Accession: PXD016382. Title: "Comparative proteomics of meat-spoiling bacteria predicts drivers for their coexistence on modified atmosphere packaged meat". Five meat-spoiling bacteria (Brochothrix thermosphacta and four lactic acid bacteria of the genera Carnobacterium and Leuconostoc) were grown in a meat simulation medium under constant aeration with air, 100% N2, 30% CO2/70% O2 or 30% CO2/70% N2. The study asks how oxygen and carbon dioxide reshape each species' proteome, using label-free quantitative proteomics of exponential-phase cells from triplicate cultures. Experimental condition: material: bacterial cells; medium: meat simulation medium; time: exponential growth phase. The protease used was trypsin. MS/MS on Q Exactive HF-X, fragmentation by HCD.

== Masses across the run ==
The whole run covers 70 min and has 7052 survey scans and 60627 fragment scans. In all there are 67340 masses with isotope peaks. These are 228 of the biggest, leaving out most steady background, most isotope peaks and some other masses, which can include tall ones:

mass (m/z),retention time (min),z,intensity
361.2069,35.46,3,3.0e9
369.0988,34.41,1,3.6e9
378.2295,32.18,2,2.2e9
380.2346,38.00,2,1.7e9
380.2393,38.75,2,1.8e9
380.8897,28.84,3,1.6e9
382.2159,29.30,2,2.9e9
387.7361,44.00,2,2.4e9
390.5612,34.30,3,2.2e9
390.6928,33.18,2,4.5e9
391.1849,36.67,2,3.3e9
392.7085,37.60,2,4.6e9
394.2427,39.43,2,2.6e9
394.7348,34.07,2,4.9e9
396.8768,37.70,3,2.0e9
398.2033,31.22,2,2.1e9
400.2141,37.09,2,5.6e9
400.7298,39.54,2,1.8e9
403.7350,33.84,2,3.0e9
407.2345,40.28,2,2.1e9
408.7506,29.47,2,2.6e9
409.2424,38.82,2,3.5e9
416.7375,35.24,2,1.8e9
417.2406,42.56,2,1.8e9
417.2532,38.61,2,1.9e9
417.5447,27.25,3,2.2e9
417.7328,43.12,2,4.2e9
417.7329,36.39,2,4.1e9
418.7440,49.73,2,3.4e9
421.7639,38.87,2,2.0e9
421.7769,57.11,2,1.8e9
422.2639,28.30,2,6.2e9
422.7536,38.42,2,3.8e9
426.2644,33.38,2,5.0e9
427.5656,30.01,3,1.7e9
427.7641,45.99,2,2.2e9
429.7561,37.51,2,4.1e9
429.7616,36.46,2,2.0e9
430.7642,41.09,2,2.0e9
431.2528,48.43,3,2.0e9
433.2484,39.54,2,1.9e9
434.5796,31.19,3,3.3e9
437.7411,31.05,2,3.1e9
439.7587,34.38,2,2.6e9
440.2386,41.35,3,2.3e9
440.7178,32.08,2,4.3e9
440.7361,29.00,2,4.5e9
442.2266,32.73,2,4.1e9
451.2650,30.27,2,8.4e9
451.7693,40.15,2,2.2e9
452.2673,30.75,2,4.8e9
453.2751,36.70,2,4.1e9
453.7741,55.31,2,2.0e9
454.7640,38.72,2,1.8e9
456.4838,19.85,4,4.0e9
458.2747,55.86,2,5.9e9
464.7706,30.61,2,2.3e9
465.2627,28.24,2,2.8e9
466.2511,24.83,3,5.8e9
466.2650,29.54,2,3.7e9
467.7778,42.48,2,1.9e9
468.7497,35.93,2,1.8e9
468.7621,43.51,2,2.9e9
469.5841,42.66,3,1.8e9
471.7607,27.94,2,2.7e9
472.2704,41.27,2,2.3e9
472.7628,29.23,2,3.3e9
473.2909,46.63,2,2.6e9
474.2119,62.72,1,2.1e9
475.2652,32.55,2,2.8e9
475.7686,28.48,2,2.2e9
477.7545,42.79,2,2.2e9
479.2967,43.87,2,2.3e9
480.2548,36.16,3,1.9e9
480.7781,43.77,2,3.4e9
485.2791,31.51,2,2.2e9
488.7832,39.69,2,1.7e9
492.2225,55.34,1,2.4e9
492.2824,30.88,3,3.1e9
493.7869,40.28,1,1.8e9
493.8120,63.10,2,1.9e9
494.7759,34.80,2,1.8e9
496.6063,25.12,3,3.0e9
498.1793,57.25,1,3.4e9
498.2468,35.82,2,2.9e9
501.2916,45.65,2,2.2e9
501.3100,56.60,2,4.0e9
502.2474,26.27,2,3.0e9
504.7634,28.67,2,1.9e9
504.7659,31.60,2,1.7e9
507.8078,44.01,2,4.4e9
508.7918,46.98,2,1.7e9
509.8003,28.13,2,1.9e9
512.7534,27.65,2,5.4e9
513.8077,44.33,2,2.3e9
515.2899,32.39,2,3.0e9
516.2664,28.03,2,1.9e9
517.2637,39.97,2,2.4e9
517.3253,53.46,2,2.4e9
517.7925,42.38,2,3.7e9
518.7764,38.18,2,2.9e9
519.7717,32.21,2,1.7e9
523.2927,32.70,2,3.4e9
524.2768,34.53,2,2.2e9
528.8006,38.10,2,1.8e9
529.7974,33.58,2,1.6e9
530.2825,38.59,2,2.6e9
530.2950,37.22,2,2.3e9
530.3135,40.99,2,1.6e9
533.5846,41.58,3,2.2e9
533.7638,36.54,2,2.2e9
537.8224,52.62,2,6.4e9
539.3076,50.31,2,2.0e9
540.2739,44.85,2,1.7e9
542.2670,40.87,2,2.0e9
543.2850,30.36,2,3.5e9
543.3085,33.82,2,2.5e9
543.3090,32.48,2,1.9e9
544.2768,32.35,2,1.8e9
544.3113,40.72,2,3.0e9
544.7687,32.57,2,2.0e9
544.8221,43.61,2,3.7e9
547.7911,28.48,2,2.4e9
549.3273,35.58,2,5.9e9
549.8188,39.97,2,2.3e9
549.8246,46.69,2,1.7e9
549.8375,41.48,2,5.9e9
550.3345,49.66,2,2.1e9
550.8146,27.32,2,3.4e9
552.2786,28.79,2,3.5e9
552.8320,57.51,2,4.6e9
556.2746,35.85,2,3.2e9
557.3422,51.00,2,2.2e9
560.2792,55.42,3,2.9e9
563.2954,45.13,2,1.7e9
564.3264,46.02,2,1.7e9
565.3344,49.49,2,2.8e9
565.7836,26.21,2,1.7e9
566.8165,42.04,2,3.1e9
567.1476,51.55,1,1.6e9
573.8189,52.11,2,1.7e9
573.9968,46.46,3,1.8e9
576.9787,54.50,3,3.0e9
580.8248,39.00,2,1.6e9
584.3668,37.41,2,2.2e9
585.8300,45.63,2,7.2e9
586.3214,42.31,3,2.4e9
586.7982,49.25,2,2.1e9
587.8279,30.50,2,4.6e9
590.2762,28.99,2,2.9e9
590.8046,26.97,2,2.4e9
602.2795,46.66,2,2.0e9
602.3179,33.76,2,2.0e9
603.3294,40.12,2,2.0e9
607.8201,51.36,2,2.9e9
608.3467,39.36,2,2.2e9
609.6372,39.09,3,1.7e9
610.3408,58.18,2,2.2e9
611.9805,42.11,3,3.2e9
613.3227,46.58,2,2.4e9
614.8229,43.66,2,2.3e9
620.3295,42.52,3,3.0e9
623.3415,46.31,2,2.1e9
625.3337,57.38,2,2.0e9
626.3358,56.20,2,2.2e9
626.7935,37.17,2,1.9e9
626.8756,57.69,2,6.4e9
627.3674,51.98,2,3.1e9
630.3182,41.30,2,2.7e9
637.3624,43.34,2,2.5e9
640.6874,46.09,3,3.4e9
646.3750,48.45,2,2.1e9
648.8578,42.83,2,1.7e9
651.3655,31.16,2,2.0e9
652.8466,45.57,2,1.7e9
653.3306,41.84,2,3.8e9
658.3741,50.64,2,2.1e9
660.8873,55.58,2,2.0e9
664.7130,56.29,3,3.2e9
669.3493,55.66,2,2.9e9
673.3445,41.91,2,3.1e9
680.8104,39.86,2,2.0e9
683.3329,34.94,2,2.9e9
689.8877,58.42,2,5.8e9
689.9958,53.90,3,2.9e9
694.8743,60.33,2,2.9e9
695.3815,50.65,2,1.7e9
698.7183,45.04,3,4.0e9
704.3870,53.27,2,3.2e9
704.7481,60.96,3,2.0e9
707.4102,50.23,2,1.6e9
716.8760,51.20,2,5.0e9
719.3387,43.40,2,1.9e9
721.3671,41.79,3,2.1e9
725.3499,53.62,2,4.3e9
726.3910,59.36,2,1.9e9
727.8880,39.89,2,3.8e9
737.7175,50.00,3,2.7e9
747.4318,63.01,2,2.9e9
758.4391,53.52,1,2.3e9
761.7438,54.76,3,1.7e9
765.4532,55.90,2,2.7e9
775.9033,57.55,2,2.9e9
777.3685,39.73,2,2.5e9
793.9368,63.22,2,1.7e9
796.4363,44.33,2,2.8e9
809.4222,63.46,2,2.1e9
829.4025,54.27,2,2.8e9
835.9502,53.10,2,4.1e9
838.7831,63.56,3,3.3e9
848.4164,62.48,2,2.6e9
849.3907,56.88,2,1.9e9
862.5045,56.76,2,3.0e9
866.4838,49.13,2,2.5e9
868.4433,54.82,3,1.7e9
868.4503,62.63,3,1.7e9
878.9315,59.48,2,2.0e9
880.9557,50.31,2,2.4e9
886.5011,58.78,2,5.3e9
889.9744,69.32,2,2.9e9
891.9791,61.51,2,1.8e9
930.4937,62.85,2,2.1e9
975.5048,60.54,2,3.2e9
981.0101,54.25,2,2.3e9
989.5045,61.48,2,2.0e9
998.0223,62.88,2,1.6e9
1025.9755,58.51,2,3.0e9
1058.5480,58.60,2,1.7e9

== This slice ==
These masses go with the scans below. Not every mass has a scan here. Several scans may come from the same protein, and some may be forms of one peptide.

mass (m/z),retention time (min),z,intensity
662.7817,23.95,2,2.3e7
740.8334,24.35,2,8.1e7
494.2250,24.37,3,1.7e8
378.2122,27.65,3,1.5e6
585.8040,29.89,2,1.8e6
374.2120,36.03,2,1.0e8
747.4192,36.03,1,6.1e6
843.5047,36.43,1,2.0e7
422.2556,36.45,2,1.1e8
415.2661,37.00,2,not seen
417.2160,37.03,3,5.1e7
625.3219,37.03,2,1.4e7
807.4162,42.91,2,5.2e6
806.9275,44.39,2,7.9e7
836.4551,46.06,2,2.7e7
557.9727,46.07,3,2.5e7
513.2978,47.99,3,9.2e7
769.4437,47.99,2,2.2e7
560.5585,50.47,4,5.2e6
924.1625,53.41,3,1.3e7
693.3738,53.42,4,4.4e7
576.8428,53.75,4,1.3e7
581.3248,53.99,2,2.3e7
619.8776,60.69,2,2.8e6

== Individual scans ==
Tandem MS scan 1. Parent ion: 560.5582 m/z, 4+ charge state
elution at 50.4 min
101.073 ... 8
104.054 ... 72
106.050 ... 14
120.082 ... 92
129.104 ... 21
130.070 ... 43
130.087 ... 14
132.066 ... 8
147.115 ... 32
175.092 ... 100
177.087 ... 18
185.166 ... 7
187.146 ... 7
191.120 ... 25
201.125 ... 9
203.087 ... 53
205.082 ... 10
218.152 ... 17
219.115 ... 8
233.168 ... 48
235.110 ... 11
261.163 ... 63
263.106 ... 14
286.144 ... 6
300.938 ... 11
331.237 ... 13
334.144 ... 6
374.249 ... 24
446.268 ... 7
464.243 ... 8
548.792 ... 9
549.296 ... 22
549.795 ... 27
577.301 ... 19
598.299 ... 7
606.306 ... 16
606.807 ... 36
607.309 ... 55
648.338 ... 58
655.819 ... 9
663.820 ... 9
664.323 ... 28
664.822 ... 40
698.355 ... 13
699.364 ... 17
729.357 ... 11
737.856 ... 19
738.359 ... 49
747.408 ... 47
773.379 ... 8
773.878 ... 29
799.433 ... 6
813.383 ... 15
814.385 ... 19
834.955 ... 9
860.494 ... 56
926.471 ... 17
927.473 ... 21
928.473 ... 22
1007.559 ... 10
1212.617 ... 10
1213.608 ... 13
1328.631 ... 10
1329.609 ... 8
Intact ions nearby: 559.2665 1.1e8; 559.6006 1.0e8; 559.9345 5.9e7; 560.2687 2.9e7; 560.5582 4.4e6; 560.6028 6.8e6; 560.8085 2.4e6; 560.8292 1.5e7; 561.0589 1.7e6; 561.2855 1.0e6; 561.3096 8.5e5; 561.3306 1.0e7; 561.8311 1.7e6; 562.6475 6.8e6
Peaks accounted for: y1 +K = 147.115, y10 = 1213.608, y10^2+ = 607.309, y12^2+ +LA = 699.364, y14^2+ +TV = 799.433, y15^2+ +A = 834.955, b19^3+ = 698.355, y1-H2O = 129.104, y1-NH3 = 130.087, y2-NH3^2+ = 130.070, y10-H2O^2+ = 598.299, a2 = 187.146, imm. Q = 101.073
Call: LTDLQATVLAHDIKTDVEEK, probability 0.90

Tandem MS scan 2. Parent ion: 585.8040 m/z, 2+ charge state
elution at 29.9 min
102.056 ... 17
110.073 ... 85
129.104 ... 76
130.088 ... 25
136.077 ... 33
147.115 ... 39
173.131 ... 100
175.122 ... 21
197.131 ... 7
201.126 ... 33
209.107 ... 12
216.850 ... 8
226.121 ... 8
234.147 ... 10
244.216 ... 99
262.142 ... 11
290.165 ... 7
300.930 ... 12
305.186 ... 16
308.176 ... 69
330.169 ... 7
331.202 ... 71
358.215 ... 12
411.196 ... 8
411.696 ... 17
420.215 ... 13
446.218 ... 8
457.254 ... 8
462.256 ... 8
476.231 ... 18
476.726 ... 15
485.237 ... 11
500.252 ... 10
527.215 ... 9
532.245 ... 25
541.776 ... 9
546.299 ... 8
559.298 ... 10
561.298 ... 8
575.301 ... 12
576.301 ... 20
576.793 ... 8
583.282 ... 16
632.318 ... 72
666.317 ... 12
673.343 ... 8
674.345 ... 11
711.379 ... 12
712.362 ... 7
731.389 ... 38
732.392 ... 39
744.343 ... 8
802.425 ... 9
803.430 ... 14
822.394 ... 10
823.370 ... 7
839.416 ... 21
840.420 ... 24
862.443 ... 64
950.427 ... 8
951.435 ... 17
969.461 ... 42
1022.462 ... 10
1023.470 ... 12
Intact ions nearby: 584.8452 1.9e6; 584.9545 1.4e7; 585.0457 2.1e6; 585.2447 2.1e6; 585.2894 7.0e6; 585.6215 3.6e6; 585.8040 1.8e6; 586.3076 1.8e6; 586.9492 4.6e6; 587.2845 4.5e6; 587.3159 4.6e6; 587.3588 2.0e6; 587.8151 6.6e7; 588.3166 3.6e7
Peaks accounted for: none made
Call: none found

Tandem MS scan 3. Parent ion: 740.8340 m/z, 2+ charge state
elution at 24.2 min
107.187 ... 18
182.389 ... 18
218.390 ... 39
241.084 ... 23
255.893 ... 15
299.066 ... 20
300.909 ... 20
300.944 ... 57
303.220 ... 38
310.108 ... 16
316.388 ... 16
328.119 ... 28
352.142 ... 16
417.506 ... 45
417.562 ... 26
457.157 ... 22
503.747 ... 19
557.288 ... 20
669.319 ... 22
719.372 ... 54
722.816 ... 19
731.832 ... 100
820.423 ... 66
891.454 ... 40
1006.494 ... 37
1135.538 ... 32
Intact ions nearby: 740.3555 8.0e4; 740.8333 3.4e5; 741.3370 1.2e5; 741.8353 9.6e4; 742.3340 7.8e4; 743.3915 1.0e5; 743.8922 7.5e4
Peaks accounted for: y2 +KR = 303.220, y6 = 719.372, y7 +T = 820.423, y8 +A = 891.454, y9 +D = 1006.494, y9^2+ = 503.747, y10 +E = 1135.538, b3-H2O = 328.119, b4-H2O = 457.157, precursor-H2O^2+ = 731.832
Call: ESEEDATSEAEKR, probability 0.99

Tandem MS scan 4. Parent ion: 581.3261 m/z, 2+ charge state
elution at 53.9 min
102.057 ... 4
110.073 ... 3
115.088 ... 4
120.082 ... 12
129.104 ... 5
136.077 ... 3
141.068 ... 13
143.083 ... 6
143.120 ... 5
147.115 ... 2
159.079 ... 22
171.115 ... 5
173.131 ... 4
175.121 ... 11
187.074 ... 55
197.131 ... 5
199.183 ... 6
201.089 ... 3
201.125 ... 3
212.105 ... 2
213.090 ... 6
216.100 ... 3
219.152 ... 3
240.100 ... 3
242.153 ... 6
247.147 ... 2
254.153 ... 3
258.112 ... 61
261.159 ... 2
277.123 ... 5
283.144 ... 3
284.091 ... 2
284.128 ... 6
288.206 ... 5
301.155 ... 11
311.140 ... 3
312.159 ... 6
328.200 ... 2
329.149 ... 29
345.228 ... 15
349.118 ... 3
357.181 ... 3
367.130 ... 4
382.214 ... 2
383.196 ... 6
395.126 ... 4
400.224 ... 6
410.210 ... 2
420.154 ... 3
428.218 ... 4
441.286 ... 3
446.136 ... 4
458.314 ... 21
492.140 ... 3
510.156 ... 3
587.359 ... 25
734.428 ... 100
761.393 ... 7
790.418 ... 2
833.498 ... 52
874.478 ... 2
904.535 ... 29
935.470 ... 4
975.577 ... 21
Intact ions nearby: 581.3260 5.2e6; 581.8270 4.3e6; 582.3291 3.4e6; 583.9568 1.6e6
Peaks accounted for: y1 +R = 175.121, y2 +L = 288.206, y3 +G = 345.228, y4 +L = 458.314, y5 +E = 587.359, y6 +F = 734.428, y7 +V = 833.498, y8 +A = 904.535, y9 +A = 975.577, b2 +GE = 187.074, b3 +A = 258.112, b4 +A = 329.149, b5 +V = 428.218, y3-NH3 = 328.200, y4-NH3 = 441.286, b3-H2O = 240.100, b4-H2O = 311.140, b5-H2O = 410.210, a2 = 159.079, a4 = 301.155, a5 = 400.224, AA-CO internal = 115.088, AA internal = 143.083, AV-CO internal = 143.120, AV internal = 171.115, EA internal = 201.089, VF-CO internal = 219.152, AAV internal = 242.153, VF internal = 247.147, FE internal = 277.123, imm. E = 102.057, imm. F = 120.082
Call: GEAAVFELGLR, probability 0.99

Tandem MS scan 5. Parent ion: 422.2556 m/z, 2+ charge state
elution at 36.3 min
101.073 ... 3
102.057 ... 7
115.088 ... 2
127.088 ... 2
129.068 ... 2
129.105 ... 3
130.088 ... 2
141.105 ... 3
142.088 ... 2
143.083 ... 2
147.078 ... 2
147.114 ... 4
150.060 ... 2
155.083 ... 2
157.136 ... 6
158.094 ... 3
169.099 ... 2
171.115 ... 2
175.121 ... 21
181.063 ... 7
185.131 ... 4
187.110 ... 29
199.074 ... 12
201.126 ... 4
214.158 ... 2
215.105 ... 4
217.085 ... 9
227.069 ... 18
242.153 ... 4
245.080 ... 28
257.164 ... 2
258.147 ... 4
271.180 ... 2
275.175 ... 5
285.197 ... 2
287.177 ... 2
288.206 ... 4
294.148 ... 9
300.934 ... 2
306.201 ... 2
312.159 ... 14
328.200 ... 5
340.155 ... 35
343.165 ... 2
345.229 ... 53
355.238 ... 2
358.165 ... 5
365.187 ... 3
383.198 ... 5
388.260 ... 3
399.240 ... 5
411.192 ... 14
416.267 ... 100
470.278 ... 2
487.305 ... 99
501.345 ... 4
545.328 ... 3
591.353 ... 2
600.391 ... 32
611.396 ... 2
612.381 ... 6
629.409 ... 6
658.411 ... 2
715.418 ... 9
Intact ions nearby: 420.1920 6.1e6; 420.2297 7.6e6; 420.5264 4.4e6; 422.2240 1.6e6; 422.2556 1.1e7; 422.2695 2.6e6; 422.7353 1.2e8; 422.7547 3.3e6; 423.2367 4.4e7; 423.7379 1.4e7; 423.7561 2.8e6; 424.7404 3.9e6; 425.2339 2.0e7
Peaks accounted for: y1 +K = 147.114, y2 +Q = 275.175, y3 +I = 388.260, y4 +L = 501.345, y5 +Q = 629.409, b2 +DV = 215.105, b3 +Q = 343.165, y1-H2O = 129.105, y1-NH3 = 130.088, y2-H2O = 257.164, y2-NH3 = 258.147, y5-NH3 = 612.381, a2 = 187.110, imm. Q = 101.073
Call: DVQLIQK, probability 0.90
Likely interfering peptide: EDLAAGIR [z=2] - y1 = 175.121, b2 = 245.080, y2 = 288.206, y3 = 345.229, b3 = 358.165, y4 = 416.267, y5 = 487.305, y6 = 600.391, y7 = 715.418

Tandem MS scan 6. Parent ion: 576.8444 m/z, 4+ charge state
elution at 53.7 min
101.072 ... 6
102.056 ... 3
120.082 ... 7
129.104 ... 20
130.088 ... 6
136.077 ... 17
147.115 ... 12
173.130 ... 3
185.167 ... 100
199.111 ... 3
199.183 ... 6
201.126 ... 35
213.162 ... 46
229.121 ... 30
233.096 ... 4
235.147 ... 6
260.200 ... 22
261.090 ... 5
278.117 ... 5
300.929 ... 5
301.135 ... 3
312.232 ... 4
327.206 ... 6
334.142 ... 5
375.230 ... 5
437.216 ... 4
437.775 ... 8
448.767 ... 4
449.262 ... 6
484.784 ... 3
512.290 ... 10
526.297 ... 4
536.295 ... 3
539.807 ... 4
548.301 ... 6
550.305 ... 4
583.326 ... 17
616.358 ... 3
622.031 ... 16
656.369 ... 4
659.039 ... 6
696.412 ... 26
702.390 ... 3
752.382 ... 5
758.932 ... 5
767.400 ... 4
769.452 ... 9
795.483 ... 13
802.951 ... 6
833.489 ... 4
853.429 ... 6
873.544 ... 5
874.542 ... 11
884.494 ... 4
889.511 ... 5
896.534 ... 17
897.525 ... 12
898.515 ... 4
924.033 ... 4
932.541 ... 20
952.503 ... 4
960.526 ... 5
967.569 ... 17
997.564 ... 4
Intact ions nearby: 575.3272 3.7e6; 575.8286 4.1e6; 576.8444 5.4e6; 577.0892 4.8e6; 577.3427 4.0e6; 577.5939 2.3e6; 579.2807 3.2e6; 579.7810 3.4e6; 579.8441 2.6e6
Peaks accounted for: y1 +K = 147.115, y2 +I = 260.200, y3 +D = 375.230, y4 +H = 512.290, y5 +A = 583.326, y6 +L = 696.412, y7 +V = 795.483, y8 +T = 896.534, y8^2+ = 448.767, y9 +A = 967.569, y15^2+ = 833.489, y17^2+ +PT = 932.541, y17^3+ = 622.031, b2 +VI = 213.162, b3 +V = 312.232, y1-H2O = 129.104, y1-NH3 = 130.088, y17-NH3^2+ = 924.033, a2 = 185.167, TV-CO internal = 173.130, PT internal = 199.111, TV internal = 201.126, VE internal = 229.121, PTK internal = 327.206, LAHD internal = 437.216, PTKLTD internal = 656.369, imm. Q = 101.072, imm. E = 102.056
Call: VIVEPTKLTDLQATVLAHDIK, probability 0.99

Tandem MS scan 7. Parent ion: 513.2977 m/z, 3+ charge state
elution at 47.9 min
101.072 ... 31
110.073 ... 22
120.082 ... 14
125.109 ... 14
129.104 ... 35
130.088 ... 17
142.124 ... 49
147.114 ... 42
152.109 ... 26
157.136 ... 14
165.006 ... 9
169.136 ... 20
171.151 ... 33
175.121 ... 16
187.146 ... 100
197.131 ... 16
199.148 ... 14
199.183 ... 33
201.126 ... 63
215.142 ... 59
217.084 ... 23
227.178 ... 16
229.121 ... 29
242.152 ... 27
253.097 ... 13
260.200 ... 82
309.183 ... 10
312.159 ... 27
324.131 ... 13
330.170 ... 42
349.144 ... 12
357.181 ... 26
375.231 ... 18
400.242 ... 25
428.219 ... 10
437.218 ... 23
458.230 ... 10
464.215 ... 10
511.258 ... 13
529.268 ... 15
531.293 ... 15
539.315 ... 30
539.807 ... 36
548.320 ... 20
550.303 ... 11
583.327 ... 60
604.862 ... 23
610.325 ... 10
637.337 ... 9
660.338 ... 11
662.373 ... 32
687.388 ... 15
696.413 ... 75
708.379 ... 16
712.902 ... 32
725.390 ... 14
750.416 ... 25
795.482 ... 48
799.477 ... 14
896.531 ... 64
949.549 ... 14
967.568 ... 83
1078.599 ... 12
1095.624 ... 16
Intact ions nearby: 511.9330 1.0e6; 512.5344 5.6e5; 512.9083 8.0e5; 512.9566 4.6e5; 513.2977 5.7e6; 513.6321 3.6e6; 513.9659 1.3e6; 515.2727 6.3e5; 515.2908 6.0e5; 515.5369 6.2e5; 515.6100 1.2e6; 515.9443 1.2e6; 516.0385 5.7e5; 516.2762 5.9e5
Relative to scan 6, this peptide measures about 766.48 Da lighter. The peaks in common include scan 6's y1, y2, y3, y5, y6, y7, y8 and y9.
Peaks accounted for: y1 +K = 147.114, y2 +I = 260.200, y3 +D = 375.231, y5 +AH = 583.327, y6 +L = 696.413, y7 +V = 795.482, y8 +T = 896.531, y9 +A = 967.568, y10 +Q = 1095.624, y10^2+ = 548.320, y11^2+ +L = 604.862, y12^2+ +D = 662.373, y13^2+ +T = 712.902, b2 +LT = 215.142, b3 +D = 330.170, y1-H2O = 129.104, y1-NH3 = 130.088, y10-NH3 = 1078.599, y10-H2O^2+ = 539.315, y10-NH3^2+ = 539.807, b2-H2O = 197.131, b3-H2O = 312.159, b7-H2O = 725.390, b13-H2O^2+ = 687.388, a2 = 187.146, TV internal = 201.126, TD internal = 217.084, DL internal = 229.121, LQ internal = 242.152, HD internal = 253.097, DLQ internal = 357.181, DLQA internal = 428.219, LAHD internal = 437.218, TDLQ internal = 458.230, imm. Q = 101.072, imm. H = 110.073
Call: LTDLQATVLAHDIK, probability 0.99

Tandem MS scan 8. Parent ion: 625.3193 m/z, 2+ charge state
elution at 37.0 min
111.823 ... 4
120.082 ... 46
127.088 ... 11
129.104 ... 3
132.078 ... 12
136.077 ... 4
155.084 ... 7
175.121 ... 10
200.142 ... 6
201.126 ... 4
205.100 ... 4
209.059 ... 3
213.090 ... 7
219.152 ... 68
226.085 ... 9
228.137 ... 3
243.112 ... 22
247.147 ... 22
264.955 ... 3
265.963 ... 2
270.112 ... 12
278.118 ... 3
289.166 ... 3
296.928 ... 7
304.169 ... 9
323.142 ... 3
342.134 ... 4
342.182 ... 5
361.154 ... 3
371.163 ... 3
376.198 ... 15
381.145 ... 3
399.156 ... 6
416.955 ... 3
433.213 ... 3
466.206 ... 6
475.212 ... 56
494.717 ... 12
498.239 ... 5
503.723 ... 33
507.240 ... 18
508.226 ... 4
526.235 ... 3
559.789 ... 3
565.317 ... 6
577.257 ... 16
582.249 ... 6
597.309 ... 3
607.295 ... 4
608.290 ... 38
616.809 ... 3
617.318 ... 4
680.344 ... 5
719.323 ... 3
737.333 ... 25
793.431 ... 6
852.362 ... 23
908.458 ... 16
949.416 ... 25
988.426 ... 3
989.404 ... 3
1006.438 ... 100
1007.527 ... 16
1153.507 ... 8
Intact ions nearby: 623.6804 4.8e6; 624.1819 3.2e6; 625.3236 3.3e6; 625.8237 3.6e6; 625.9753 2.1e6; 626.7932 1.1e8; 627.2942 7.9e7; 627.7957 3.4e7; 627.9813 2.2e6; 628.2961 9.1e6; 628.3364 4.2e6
Peaks accounted for: y1 +R = 175.121, y4 +FKD = 565.317, y5 +D = 680.344, y6 +I = 793.431, y7 +D = 908.458, y8 +V = 1007.527, b2 +NQ = 243.112, b3 +V = 342.182, y9-NH3^2+ = 559.789, b2-NH3 = 226.085, precursor-NH3^2+ = 616.809, imm. F = 120.082
Call: NQVDIDFKDR, probability 0.99

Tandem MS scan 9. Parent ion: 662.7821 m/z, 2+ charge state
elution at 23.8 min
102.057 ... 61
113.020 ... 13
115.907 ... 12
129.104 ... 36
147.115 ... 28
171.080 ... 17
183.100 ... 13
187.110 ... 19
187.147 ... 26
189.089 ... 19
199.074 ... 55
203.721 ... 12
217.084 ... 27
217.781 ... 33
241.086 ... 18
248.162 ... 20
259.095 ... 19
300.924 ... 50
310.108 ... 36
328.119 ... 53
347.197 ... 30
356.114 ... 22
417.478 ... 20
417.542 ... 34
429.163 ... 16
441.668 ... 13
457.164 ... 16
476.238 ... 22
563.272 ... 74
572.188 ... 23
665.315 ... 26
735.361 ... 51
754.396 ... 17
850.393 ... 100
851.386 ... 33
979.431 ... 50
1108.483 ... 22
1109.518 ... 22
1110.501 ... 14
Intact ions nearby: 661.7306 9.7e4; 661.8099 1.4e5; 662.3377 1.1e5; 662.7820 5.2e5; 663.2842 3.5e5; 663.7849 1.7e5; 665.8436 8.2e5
Against scan 3, this peptide measures about 156.10 Da lighter. Shifted by that mass: that scan's y2 to 147.115 (y1 here), y6 to 563.272 (y5 here), y8 to 735.361 (y7 here), y9 to 850.393 (y8 here), y10 to 979.431 (y9 here).
Peaks accounted for: y1 +K = 147.115, y3 +AE = 347.197, y4 +E = 476.238, y5 +S = 563.272, y7 +AT = 735.361, y8 +D = 850.393, y9 +E = 979.431, y10 +E = 1108.483, b2 +ES = 217.084, y1-H2O = 129.104, b2-H2O = 199.074, b3-H2O = 328.119, b4-H2O = 457.164, b5-H2O = 572.188, a1 = 102.057, a2 = 189.089, EE-H2O internal = 241.086, EE internal = 259.095
Call: ESEEDATSEAEK, probability 0.99

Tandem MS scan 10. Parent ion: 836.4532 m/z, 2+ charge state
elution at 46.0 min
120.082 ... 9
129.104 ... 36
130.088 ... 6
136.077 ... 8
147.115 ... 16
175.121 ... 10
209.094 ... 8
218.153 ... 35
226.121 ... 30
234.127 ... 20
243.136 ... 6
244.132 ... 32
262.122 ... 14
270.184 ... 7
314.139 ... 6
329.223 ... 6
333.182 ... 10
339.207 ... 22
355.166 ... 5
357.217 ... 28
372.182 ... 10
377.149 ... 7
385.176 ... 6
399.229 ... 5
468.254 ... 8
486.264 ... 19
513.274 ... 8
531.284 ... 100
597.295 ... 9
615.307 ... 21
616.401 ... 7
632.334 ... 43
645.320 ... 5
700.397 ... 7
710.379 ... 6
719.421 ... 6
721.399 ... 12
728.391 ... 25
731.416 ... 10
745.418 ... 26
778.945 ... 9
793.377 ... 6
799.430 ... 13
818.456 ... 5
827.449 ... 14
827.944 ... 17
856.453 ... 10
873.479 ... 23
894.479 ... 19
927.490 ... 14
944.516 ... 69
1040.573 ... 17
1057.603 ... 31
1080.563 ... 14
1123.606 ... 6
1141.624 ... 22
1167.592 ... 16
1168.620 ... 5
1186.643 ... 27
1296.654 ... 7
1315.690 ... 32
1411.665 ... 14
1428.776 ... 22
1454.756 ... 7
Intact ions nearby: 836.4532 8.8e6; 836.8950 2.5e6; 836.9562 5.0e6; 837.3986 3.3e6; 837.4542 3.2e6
Peaks accounted for: y1 +K = 147.115, y2 +A = 218.153, y3 +D = 333.182, y5 +PT = 531.284, y6 +T = 632.334, y7 +L = 745.418, y8 +Q = 873.479, y9 +A = 944.516, y10 +I = 1057.603, y11 +E = 1186.643, y12 +E = 1315.690, y13 +L = 1428.776, y14^2+ +K = 778.945, b2 +DK = 244.132, b3 +L = 357.217, b4 +E = 486.264, b5 +E = 615.307, b6 +I = 728.391, b7 +A = 799.430, b8 +Q = 927.490, b9 +L = 1040.573, b10 +T = 1141.624, b13 +PTD = 1454.756, y1-H2O = 129.104, y1-NH3 = 130.088, y5-H2O = 513.274, y8-NH3 = 856.453, b2-H2O = 226.121, b3-H2O = 339.207, b4-H2O = 468.254, b5-H2O = 597.295, b6-H2O = 710.379, b10-H2O = 1123.606, a3 = 329.223, a6 = 700.397, precursor-H2O^2+ = 827.449, precursor-NH3^2+ = 827.944, LE internal = 243.136, PTD internal = 314.139, LEE internal = 372.182, PTDA internal = 385.176
Call: DKLEEIAQLTPTDAK, probability 0.99

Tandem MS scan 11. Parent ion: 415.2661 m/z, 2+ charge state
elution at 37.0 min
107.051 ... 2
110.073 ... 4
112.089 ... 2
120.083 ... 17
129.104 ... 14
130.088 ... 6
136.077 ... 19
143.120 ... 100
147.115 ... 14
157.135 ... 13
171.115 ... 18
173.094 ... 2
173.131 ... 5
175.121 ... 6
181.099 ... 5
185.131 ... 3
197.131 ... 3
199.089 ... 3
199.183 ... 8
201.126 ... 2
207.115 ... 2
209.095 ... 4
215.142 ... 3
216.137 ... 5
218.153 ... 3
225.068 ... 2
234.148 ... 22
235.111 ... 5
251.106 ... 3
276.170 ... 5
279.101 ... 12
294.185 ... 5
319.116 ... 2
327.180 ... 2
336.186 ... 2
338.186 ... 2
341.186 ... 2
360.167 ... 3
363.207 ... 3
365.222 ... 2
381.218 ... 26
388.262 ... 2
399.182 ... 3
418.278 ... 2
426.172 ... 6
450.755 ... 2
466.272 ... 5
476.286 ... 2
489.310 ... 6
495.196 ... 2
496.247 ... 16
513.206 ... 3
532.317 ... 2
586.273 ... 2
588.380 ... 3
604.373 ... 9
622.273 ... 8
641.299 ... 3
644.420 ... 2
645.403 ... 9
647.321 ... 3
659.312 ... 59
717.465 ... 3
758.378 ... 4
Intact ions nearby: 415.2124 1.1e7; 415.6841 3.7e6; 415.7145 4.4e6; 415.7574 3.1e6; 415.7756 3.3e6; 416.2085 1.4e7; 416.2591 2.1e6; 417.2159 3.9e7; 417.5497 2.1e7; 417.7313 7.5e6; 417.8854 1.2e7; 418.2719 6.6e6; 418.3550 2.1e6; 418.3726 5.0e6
Peaks accounted for: none made
Call: unknown

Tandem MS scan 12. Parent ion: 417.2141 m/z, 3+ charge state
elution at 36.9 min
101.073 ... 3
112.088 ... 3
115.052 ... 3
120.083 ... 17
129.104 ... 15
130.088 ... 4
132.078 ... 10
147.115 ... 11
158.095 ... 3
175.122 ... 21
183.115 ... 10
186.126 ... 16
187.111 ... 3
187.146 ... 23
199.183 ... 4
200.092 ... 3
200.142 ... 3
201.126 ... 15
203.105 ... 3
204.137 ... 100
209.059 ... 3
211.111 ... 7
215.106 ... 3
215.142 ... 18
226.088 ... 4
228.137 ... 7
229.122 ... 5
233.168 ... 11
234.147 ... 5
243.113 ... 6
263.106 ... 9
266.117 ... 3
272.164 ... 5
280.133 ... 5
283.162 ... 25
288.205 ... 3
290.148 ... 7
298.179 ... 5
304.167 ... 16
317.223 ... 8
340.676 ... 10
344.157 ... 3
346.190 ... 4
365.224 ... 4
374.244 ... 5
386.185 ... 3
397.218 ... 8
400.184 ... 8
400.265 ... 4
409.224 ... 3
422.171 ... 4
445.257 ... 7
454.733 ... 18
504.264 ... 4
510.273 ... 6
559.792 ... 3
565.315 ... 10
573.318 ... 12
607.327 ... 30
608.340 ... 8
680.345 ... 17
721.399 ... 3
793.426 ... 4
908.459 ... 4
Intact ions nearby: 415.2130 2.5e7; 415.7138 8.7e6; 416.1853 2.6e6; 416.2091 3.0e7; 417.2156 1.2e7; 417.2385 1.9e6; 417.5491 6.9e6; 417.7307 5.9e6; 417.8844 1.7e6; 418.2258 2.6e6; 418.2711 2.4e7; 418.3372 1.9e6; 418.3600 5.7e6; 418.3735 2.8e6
Same neutral mass as scan 8, in a different charge state and at about the same time. Shared peaks include that scan's b2, y1, y4, y5, y6 and y7.
Peaks accounted for: y1 +R = 175.122, y2 +D = 290.148, y4 +FK = 565.315, y4^2+ = 283.162, y5 +D = 680.345, y5^2+ = 340.676, y6 +I = 793.426, y6^2+ = 397.218, y7 +D = 908.459, y7^2+ = 454.733, y8^2+ +V = 504.264, b2 +NQ = 243.113, y1-NH3 = 158.095, b2-NH3 = 226.088, imm. Q = 101.073, imm. R-NH3 = 112.088, imm. F = 120.083
Call: NQVDIDFKDR, probability 0.99

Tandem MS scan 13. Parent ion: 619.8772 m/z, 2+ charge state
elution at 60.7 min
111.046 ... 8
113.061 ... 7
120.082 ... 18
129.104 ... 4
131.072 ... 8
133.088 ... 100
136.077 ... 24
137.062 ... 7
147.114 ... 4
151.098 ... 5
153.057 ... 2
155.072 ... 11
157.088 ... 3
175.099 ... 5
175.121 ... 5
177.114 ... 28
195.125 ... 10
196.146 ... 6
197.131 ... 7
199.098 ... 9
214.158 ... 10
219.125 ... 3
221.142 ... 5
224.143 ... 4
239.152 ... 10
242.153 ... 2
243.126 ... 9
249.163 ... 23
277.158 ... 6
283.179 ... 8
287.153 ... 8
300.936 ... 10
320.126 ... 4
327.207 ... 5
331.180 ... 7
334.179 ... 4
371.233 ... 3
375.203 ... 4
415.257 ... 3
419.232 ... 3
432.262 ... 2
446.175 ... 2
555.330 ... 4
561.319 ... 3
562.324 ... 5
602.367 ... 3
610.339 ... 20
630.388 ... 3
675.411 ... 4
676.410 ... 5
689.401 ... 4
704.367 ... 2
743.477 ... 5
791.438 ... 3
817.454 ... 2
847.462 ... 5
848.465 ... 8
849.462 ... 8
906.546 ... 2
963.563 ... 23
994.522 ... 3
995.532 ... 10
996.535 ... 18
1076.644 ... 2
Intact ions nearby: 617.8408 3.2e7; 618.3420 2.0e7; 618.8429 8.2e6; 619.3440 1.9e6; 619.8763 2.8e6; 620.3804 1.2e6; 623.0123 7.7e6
Peaks accounted for: none made
Call: unknown

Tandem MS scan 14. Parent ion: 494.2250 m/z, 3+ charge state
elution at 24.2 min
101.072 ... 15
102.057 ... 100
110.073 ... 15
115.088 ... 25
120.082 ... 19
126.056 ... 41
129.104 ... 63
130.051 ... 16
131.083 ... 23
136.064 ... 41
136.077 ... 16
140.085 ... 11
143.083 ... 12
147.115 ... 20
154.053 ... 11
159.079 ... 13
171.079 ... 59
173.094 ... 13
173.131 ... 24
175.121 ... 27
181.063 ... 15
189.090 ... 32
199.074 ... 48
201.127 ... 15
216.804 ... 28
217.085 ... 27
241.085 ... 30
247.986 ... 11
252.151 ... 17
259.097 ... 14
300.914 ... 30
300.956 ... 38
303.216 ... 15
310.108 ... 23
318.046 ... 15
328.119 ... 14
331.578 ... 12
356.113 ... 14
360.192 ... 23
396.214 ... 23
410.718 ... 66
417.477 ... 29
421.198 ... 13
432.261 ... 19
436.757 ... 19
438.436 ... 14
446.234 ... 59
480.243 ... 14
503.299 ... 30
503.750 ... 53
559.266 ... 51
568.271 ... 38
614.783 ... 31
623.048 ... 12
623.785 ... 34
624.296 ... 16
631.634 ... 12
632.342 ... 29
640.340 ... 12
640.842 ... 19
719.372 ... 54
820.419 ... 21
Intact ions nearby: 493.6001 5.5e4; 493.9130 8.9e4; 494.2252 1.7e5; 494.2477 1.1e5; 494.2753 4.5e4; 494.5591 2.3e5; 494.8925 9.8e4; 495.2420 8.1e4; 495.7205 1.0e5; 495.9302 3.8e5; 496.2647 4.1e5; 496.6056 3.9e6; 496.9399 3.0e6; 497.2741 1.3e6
Same neutral mass as scan 3, in a different charge state and at about the same time. The peaks in common include scan 3's y2, y6, y7 and y9^2+.
Peaks accounted for: y1 +R = 175.121, y2 +K = 303.216, y3 +E = 432.261, y4 +A = 503.299, y4^2+ = 252.151, y5 +E = 632.342, y6 +S = 719.372, y6^2+ = 360.192, y7 +T = 820.419, y7^2+ = 410.718, y8^2+ +A = 446.234, y9^2+ +D = 503.750, y10^2+ +E = 568.271, b2 +ES = 217.085, y10-H2O^2+ = 559.266, y11-H2O^2+ = 623.785, b2-H2O = 199.074, b3-H2O = 328.119, a1 = 102.057, a2 = 189.090, AT internal = 173.094, EE-H2O internal = 241.085, EE internal = 259.097
Call: ESEEDATSEAEKR, probability 0.99

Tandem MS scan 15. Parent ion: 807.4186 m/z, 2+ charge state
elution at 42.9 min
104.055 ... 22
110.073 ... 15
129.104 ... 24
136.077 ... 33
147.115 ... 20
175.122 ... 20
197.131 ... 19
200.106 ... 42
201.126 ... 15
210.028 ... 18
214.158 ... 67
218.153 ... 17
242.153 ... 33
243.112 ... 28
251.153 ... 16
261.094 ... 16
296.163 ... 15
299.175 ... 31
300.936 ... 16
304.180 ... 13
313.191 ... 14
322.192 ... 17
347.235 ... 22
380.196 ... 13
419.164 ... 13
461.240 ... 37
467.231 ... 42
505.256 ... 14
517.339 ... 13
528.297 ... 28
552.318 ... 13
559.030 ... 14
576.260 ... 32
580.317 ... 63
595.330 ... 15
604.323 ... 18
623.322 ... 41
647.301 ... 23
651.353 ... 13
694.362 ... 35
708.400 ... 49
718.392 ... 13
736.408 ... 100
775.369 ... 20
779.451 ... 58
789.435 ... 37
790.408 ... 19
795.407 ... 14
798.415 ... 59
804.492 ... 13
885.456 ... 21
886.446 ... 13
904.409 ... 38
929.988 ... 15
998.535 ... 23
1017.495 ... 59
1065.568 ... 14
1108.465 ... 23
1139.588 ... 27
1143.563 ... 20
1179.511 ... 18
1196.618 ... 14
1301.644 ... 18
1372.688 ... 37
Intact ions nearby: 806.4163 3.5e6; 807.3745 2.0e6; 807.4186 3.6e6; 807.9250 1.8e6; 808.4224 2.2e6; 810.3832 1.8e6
Peaks accounted for: y1 +K = 147.115, y2 +A = 218.153, y4 +NE = 461.240, y6 +AN(+0.98) = 647.301, y7 +Q = 775.369, y8 +E = 904.409, y9 +L = 1017.495, y12 +GNI = 1301.644, y13 +A = 1372.688, b2 +QI = 242.153, b3 +A = 313.191, y1-H2O = 129.104, y2-NH3 = 201.126, b3-NH3 = 296.163, b5-NH3 = 467.231, b6-NH3 = 580.317, a2 = 214.158, precursor-H2O^2+ = 798.415, AGN internal = 243.112
Call: QIAGNILEQAN(+0.98)NEAK, probability 0.98

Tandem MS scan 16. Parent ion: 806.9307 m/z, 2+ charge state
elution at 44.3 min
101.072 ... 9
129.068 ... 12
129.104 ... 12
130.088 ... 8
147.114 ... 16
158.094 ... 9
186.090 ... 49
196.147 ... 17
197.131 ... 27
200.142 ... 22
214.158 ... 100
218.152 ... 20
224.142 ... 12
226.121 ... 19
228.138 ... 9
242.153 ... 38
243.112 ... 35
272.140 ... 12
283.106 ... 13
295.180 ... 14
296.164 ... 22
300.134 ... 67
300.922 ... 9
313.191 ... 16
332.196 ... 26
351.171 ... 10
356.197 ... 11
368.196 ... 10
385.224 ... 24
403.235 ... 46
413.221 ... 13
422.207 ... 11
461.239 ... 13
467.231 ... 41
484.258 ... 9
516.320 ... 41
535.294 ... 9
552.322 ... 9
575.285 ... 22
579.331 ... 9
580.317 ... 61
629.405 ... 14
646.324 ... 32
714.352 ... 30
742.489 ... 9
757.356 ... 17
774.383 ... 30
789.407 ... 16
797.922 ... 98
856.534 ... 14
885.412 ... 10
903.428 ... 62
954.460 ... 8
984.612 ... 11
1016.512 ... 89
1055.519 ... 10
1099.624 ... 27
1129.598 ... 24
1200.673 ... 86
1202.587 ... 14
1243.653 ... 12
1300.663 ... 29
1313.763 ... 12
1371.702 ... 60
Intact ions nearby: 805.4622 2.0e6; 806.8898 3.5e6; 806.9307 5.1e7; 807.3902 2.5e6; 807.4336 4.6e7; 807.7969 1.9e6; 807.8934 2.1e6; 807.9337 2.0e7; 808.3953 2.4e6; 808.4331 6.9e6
Against scan 15, the neutral mass is about 0.98 Da lighter. Shared peaks include scan 15's b2, b3, y1, y2 and y4. Shifted by that mass: scan 15's y6 to 646.324, y7 to 774.383, y8 to 903.428, y9 to 1016.512, y12 to 1300.663.
Peaks accounted for: y1 +K = 147.114, y2 +A = 218.152, y4 +NE = 461.239, y5 +N = 575.285, y6 +A = 646.324, y7 +Q = 774.383, y8 +E = 903.428, y9 +L = 1016.512, y10 +I = 1129.598, y11 +N = 1243.653, y12 +G = 1300.663, y13 +A = 1371.702, b2 +QI = 242.153, b3 +A = 313.191, b5 +GN = 484.258, y1-H2O = 129.104, y1-NH3 = 130.088, y2-H2O = 200.142, y7-NH3 = 757.356, y8-H2O = 885.412, b2-H2O = 224.142, b3-H2O = 295.180, b3-NH3 = 296.164, b5-NH3 = 467.231, b6-H2O = 579.331, b6-NH3 = 580.317, a1 = 101.072, a2 = 214.158, precursor-H2O^2+ = 797.922, AG internal = 129.068, NI internal = 228.138, AGN internal = 243.112, IAGN internal = 356.197
Call: QIAGNILEQANNEAK, probability 0.99
Likely interfering peptide: ANNITDQNLIIAGQK [z=2] - b2 = 186.090, b3 = 300.134, y3 = 332.196, y4 = 403.235, b4 = 413.221, y5 = 516.320, y6 = 629.405, y7 = 742.489, y8 = 856.534, y10 = 1099.624, y11 = 1200.673, y12 = 1313.763

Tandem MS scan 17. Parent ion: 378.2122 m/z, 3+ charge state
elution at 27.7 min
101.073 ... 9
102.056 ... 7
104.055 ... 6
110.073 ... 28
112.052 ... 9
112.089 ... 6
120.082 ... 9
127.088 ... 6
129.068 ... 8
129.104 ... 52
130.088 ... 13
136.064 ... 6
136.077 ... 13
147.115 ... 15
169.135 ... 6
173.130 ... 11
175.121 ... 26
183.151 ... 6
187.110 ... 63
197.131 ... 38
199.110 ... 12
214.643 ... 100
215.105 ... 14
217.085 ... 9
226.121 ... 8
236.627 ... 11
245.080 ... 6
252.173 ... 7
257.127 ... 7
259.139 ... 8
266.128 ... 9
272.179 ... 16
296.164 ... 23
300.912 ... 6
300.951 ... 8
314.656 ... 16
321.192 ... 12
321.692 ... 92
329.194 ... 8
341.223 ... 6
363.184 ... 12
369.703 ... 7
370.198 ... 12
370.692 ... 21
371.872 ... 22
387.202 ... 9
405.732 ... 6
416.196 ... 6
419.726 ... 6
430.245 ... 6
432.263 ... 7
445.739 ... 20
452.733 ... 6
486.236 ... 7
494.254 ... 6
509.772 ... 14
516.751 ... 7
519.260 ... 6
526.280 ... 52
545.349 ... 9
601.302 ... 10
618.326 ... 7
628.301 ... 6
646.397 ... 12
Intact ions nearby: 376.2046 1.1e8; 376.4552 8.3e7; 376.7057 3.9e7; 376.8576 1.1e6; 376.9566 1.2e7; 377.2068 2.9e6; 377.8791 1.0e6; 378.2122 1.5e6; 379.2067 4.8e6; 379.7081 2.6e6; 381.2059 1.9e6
Peaks accounted for: y1 +K = 147.115, y3 +RE = 432.263, y4 +I = 545.349, y5 +T = 646.397, y7^2+ +DE = 445.739, y1-H2O = 129.104, y1-NH3 = 130.088, b7-H2O^2+ = 419.726, a1 = 101.073, precursor-H2O^3+ = 371.872, imm. E = 102.056, imm. R-NH3 = 112.089
Call: QIDETIREK selected as M+1, probability 0.90

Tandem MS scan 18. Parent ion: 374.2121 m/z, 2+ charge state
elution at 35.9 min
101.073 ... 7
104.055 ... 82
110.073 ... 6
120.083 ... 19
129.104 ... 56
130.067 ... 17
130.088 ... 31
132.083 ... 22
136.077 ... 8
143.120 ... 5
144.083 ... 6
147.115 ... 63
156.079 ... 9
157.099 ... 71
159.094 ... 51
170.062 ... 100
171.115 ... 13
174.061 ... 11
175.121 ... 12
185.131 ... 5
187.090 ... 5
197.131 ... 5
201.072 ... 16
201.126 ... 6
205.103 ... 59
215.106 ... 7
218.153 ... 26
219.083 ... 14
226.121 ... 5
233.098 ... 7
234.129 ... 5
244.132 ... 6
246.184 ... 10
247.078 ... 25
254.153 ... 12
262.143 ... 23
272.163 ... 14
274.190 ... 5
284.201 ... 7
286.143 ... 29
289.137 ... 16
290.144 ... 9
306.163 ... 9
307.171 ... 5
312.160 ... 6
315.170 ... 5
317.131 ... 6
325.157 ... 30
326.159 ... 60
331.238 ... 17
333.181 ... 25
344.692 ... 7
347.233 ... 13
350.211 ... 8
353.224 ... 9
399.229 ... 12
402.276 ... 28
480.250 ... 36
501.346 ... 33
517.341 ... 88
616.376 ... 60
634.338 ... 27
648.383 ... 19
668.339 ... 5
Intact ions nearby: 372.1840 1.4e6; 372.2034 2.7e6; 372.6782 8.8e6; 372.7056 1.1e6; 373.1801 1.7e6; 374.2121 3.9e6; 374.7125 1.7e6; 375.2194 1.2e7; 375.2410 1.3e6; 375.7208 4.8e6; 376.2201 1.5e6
Peaks accounted for: y1 +K = 147.115, y2 +A = 218.153, y3 +L = 331.238, y4 +A = 402.276, y5 +V = 501.346, y6 +D = 616.376, b2 +MD = 247.078, y1-H2O = 129.104, y1-NH3 = 130.088, y2-NH3 = 201.126, a2 = 219.083, VAL internal = 284.201, DVA internal = 286.143, DVAL internal = 399.229, imm. M = 104.055
Call: MDVALAK, probability 0.99

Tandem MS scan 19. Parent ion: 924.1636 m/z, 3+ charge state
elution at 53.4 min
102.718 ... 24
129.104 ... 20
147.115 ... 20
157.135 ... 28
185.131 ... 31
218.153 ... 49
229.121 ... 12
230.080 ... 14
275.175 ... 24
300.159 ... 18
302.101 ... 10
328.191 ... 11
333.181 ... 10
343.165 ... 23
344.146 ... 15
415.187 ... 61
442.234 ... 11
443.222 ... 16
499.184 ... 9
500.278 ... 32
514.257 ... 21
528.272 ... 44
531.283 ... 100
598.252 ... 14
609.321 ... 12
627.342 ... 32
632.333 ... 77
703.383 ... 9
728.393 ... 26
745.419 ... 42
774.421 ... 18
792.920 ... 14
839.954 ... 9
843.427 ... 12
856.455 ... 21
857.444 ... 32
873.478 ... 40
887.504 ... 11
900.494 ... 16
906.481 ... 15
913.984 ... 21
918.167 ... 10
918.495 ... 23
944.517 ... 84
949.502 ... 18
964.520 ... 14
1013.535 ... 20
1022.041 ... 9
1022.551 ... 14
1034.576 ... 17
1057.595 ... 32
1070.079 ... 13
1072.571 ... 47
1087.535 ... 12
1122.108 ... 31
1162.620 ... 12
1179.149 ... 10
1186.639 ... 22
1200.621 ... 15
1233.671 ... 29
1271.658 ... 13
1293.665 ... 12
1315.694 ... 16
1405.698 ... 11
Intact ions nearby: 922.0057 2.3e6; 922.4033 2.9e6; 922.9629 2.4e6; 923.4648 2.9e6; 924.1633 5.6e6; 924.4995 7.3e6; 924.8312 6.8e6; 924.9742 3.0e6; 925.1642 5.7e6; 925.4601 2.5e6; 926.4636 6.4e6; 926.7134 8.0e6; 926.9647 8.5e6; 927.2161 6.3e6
Against scan 10, this peptide measures about 1098.58 Da heavier. Recurring here: that scan's y5, y6, y7, y8, y9, y10, y11 and y12.
Peaks accounted for: y1 +K = 147.115, y2 +A = 218.153, y3 +D = 333.181, y5 +PT = 531.283, y6 +T = 632.333, y7 +L = 745.419, y8 +Q = 873.478, y9 +A = 944.517, y10 +I = 1057.595, y11 +E = 1186.639, y12 +E = 1315.694, y16^2+ = 900.494, y18^2+ +DQ = 1022.041, y19^2+ +T = 1072.571, y20^2+ +V = 1122.108, b2 +LA = 185.131, b3 +D = 300.159, b4 +D = 415.187, b5 +L = 528.272, b6 +V = 627.342, b7 +T = 728.393, b8 +D = 843.427, b14^2+ = 792.920, b15^2+ +E = 857.444, b16^2+ +I = 913.984, b17^2+ +A = 949.502, b18^2+ +Q = 1013.535, b19^2+ +L = 1070.079, y1-H2O = 129.104, y5-NH3 = 514.257, y8-NH3 = 856.455, a2 = 157.135, a5 = 500.278, DL internal = 229.121, ADD internal = 302.101, DLV internal = 328.191, EIAQ internal = 442.234, DDLV internal = 443.222, y18^2+ iso1 = 1022.551
Call: LADDLVTDQKDKLEEIAQLTPTDAK, probability 0.99

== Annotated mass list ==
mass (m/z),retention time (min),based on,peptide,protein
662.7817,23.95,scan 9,ESEEDATSEAEK,rny
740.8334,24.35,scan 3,ESEEDATSEAEKR,rny
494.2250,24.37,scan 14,ESEEDATSEAEKR,rny
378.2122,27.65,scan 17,QIDETIREK selected as M+1,rny
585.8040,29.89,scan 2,not assigned,-
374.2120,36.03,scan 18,MDVALAK,rny
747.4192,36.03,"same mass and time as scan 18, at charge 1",MDVALAK,rny
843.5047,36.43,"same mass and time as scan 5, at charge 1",DVQLIQK,rny
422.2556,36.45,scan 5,DVQLIQK,rny
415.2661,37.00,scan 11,not assigned,-
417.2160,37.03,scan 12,NQVDIDFKDR,rny
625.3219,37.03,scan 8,NQVDIDFKDR,rny
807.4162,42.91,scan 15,QIAGNILEQAN(+0.98)NEAK,rny
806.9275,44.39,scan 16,QIAGNILEQANNEAK,rny
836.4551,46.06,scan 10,DKLEEIAQLTPTDAK,rny
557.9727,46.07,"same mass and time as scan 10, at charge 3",DKLEEIAQLTPTDAK,rny
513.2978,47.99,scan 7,LTDLQATVLAHDIK,rny
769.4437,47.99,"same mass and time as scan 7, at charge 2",LTDLQATVLAHDIK,rny
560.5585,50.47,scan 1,LTDLQATVLAHDIKTDVEEK,rny
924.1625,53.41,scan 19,LADDLVTDQKDKLEEIAQLTPTDAK,rny
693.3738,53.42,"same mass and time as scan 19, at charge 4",LADDLVTDQKDKLEEIAQLTPTDAK,rny
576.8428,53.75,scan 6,VIVEPTKLTDLQATVLAHDIK,rny
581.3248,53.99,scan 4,GEAAVFELGLR,rny
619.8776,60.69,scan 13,not assigned,-

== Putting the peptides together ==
- Scans 1, 3, 4, 5, 6, 7, 8, 9, 10, 12, 14, 15, 16, 17, 18 and 19: 13 peptides of Ribonuclease Y (rny, A0AB35FX95). These scans cover residues 36-50, 69-78, 107-113, 130-154, 175-187, 292-311, 354-360 and 470-496 of its 518 residues.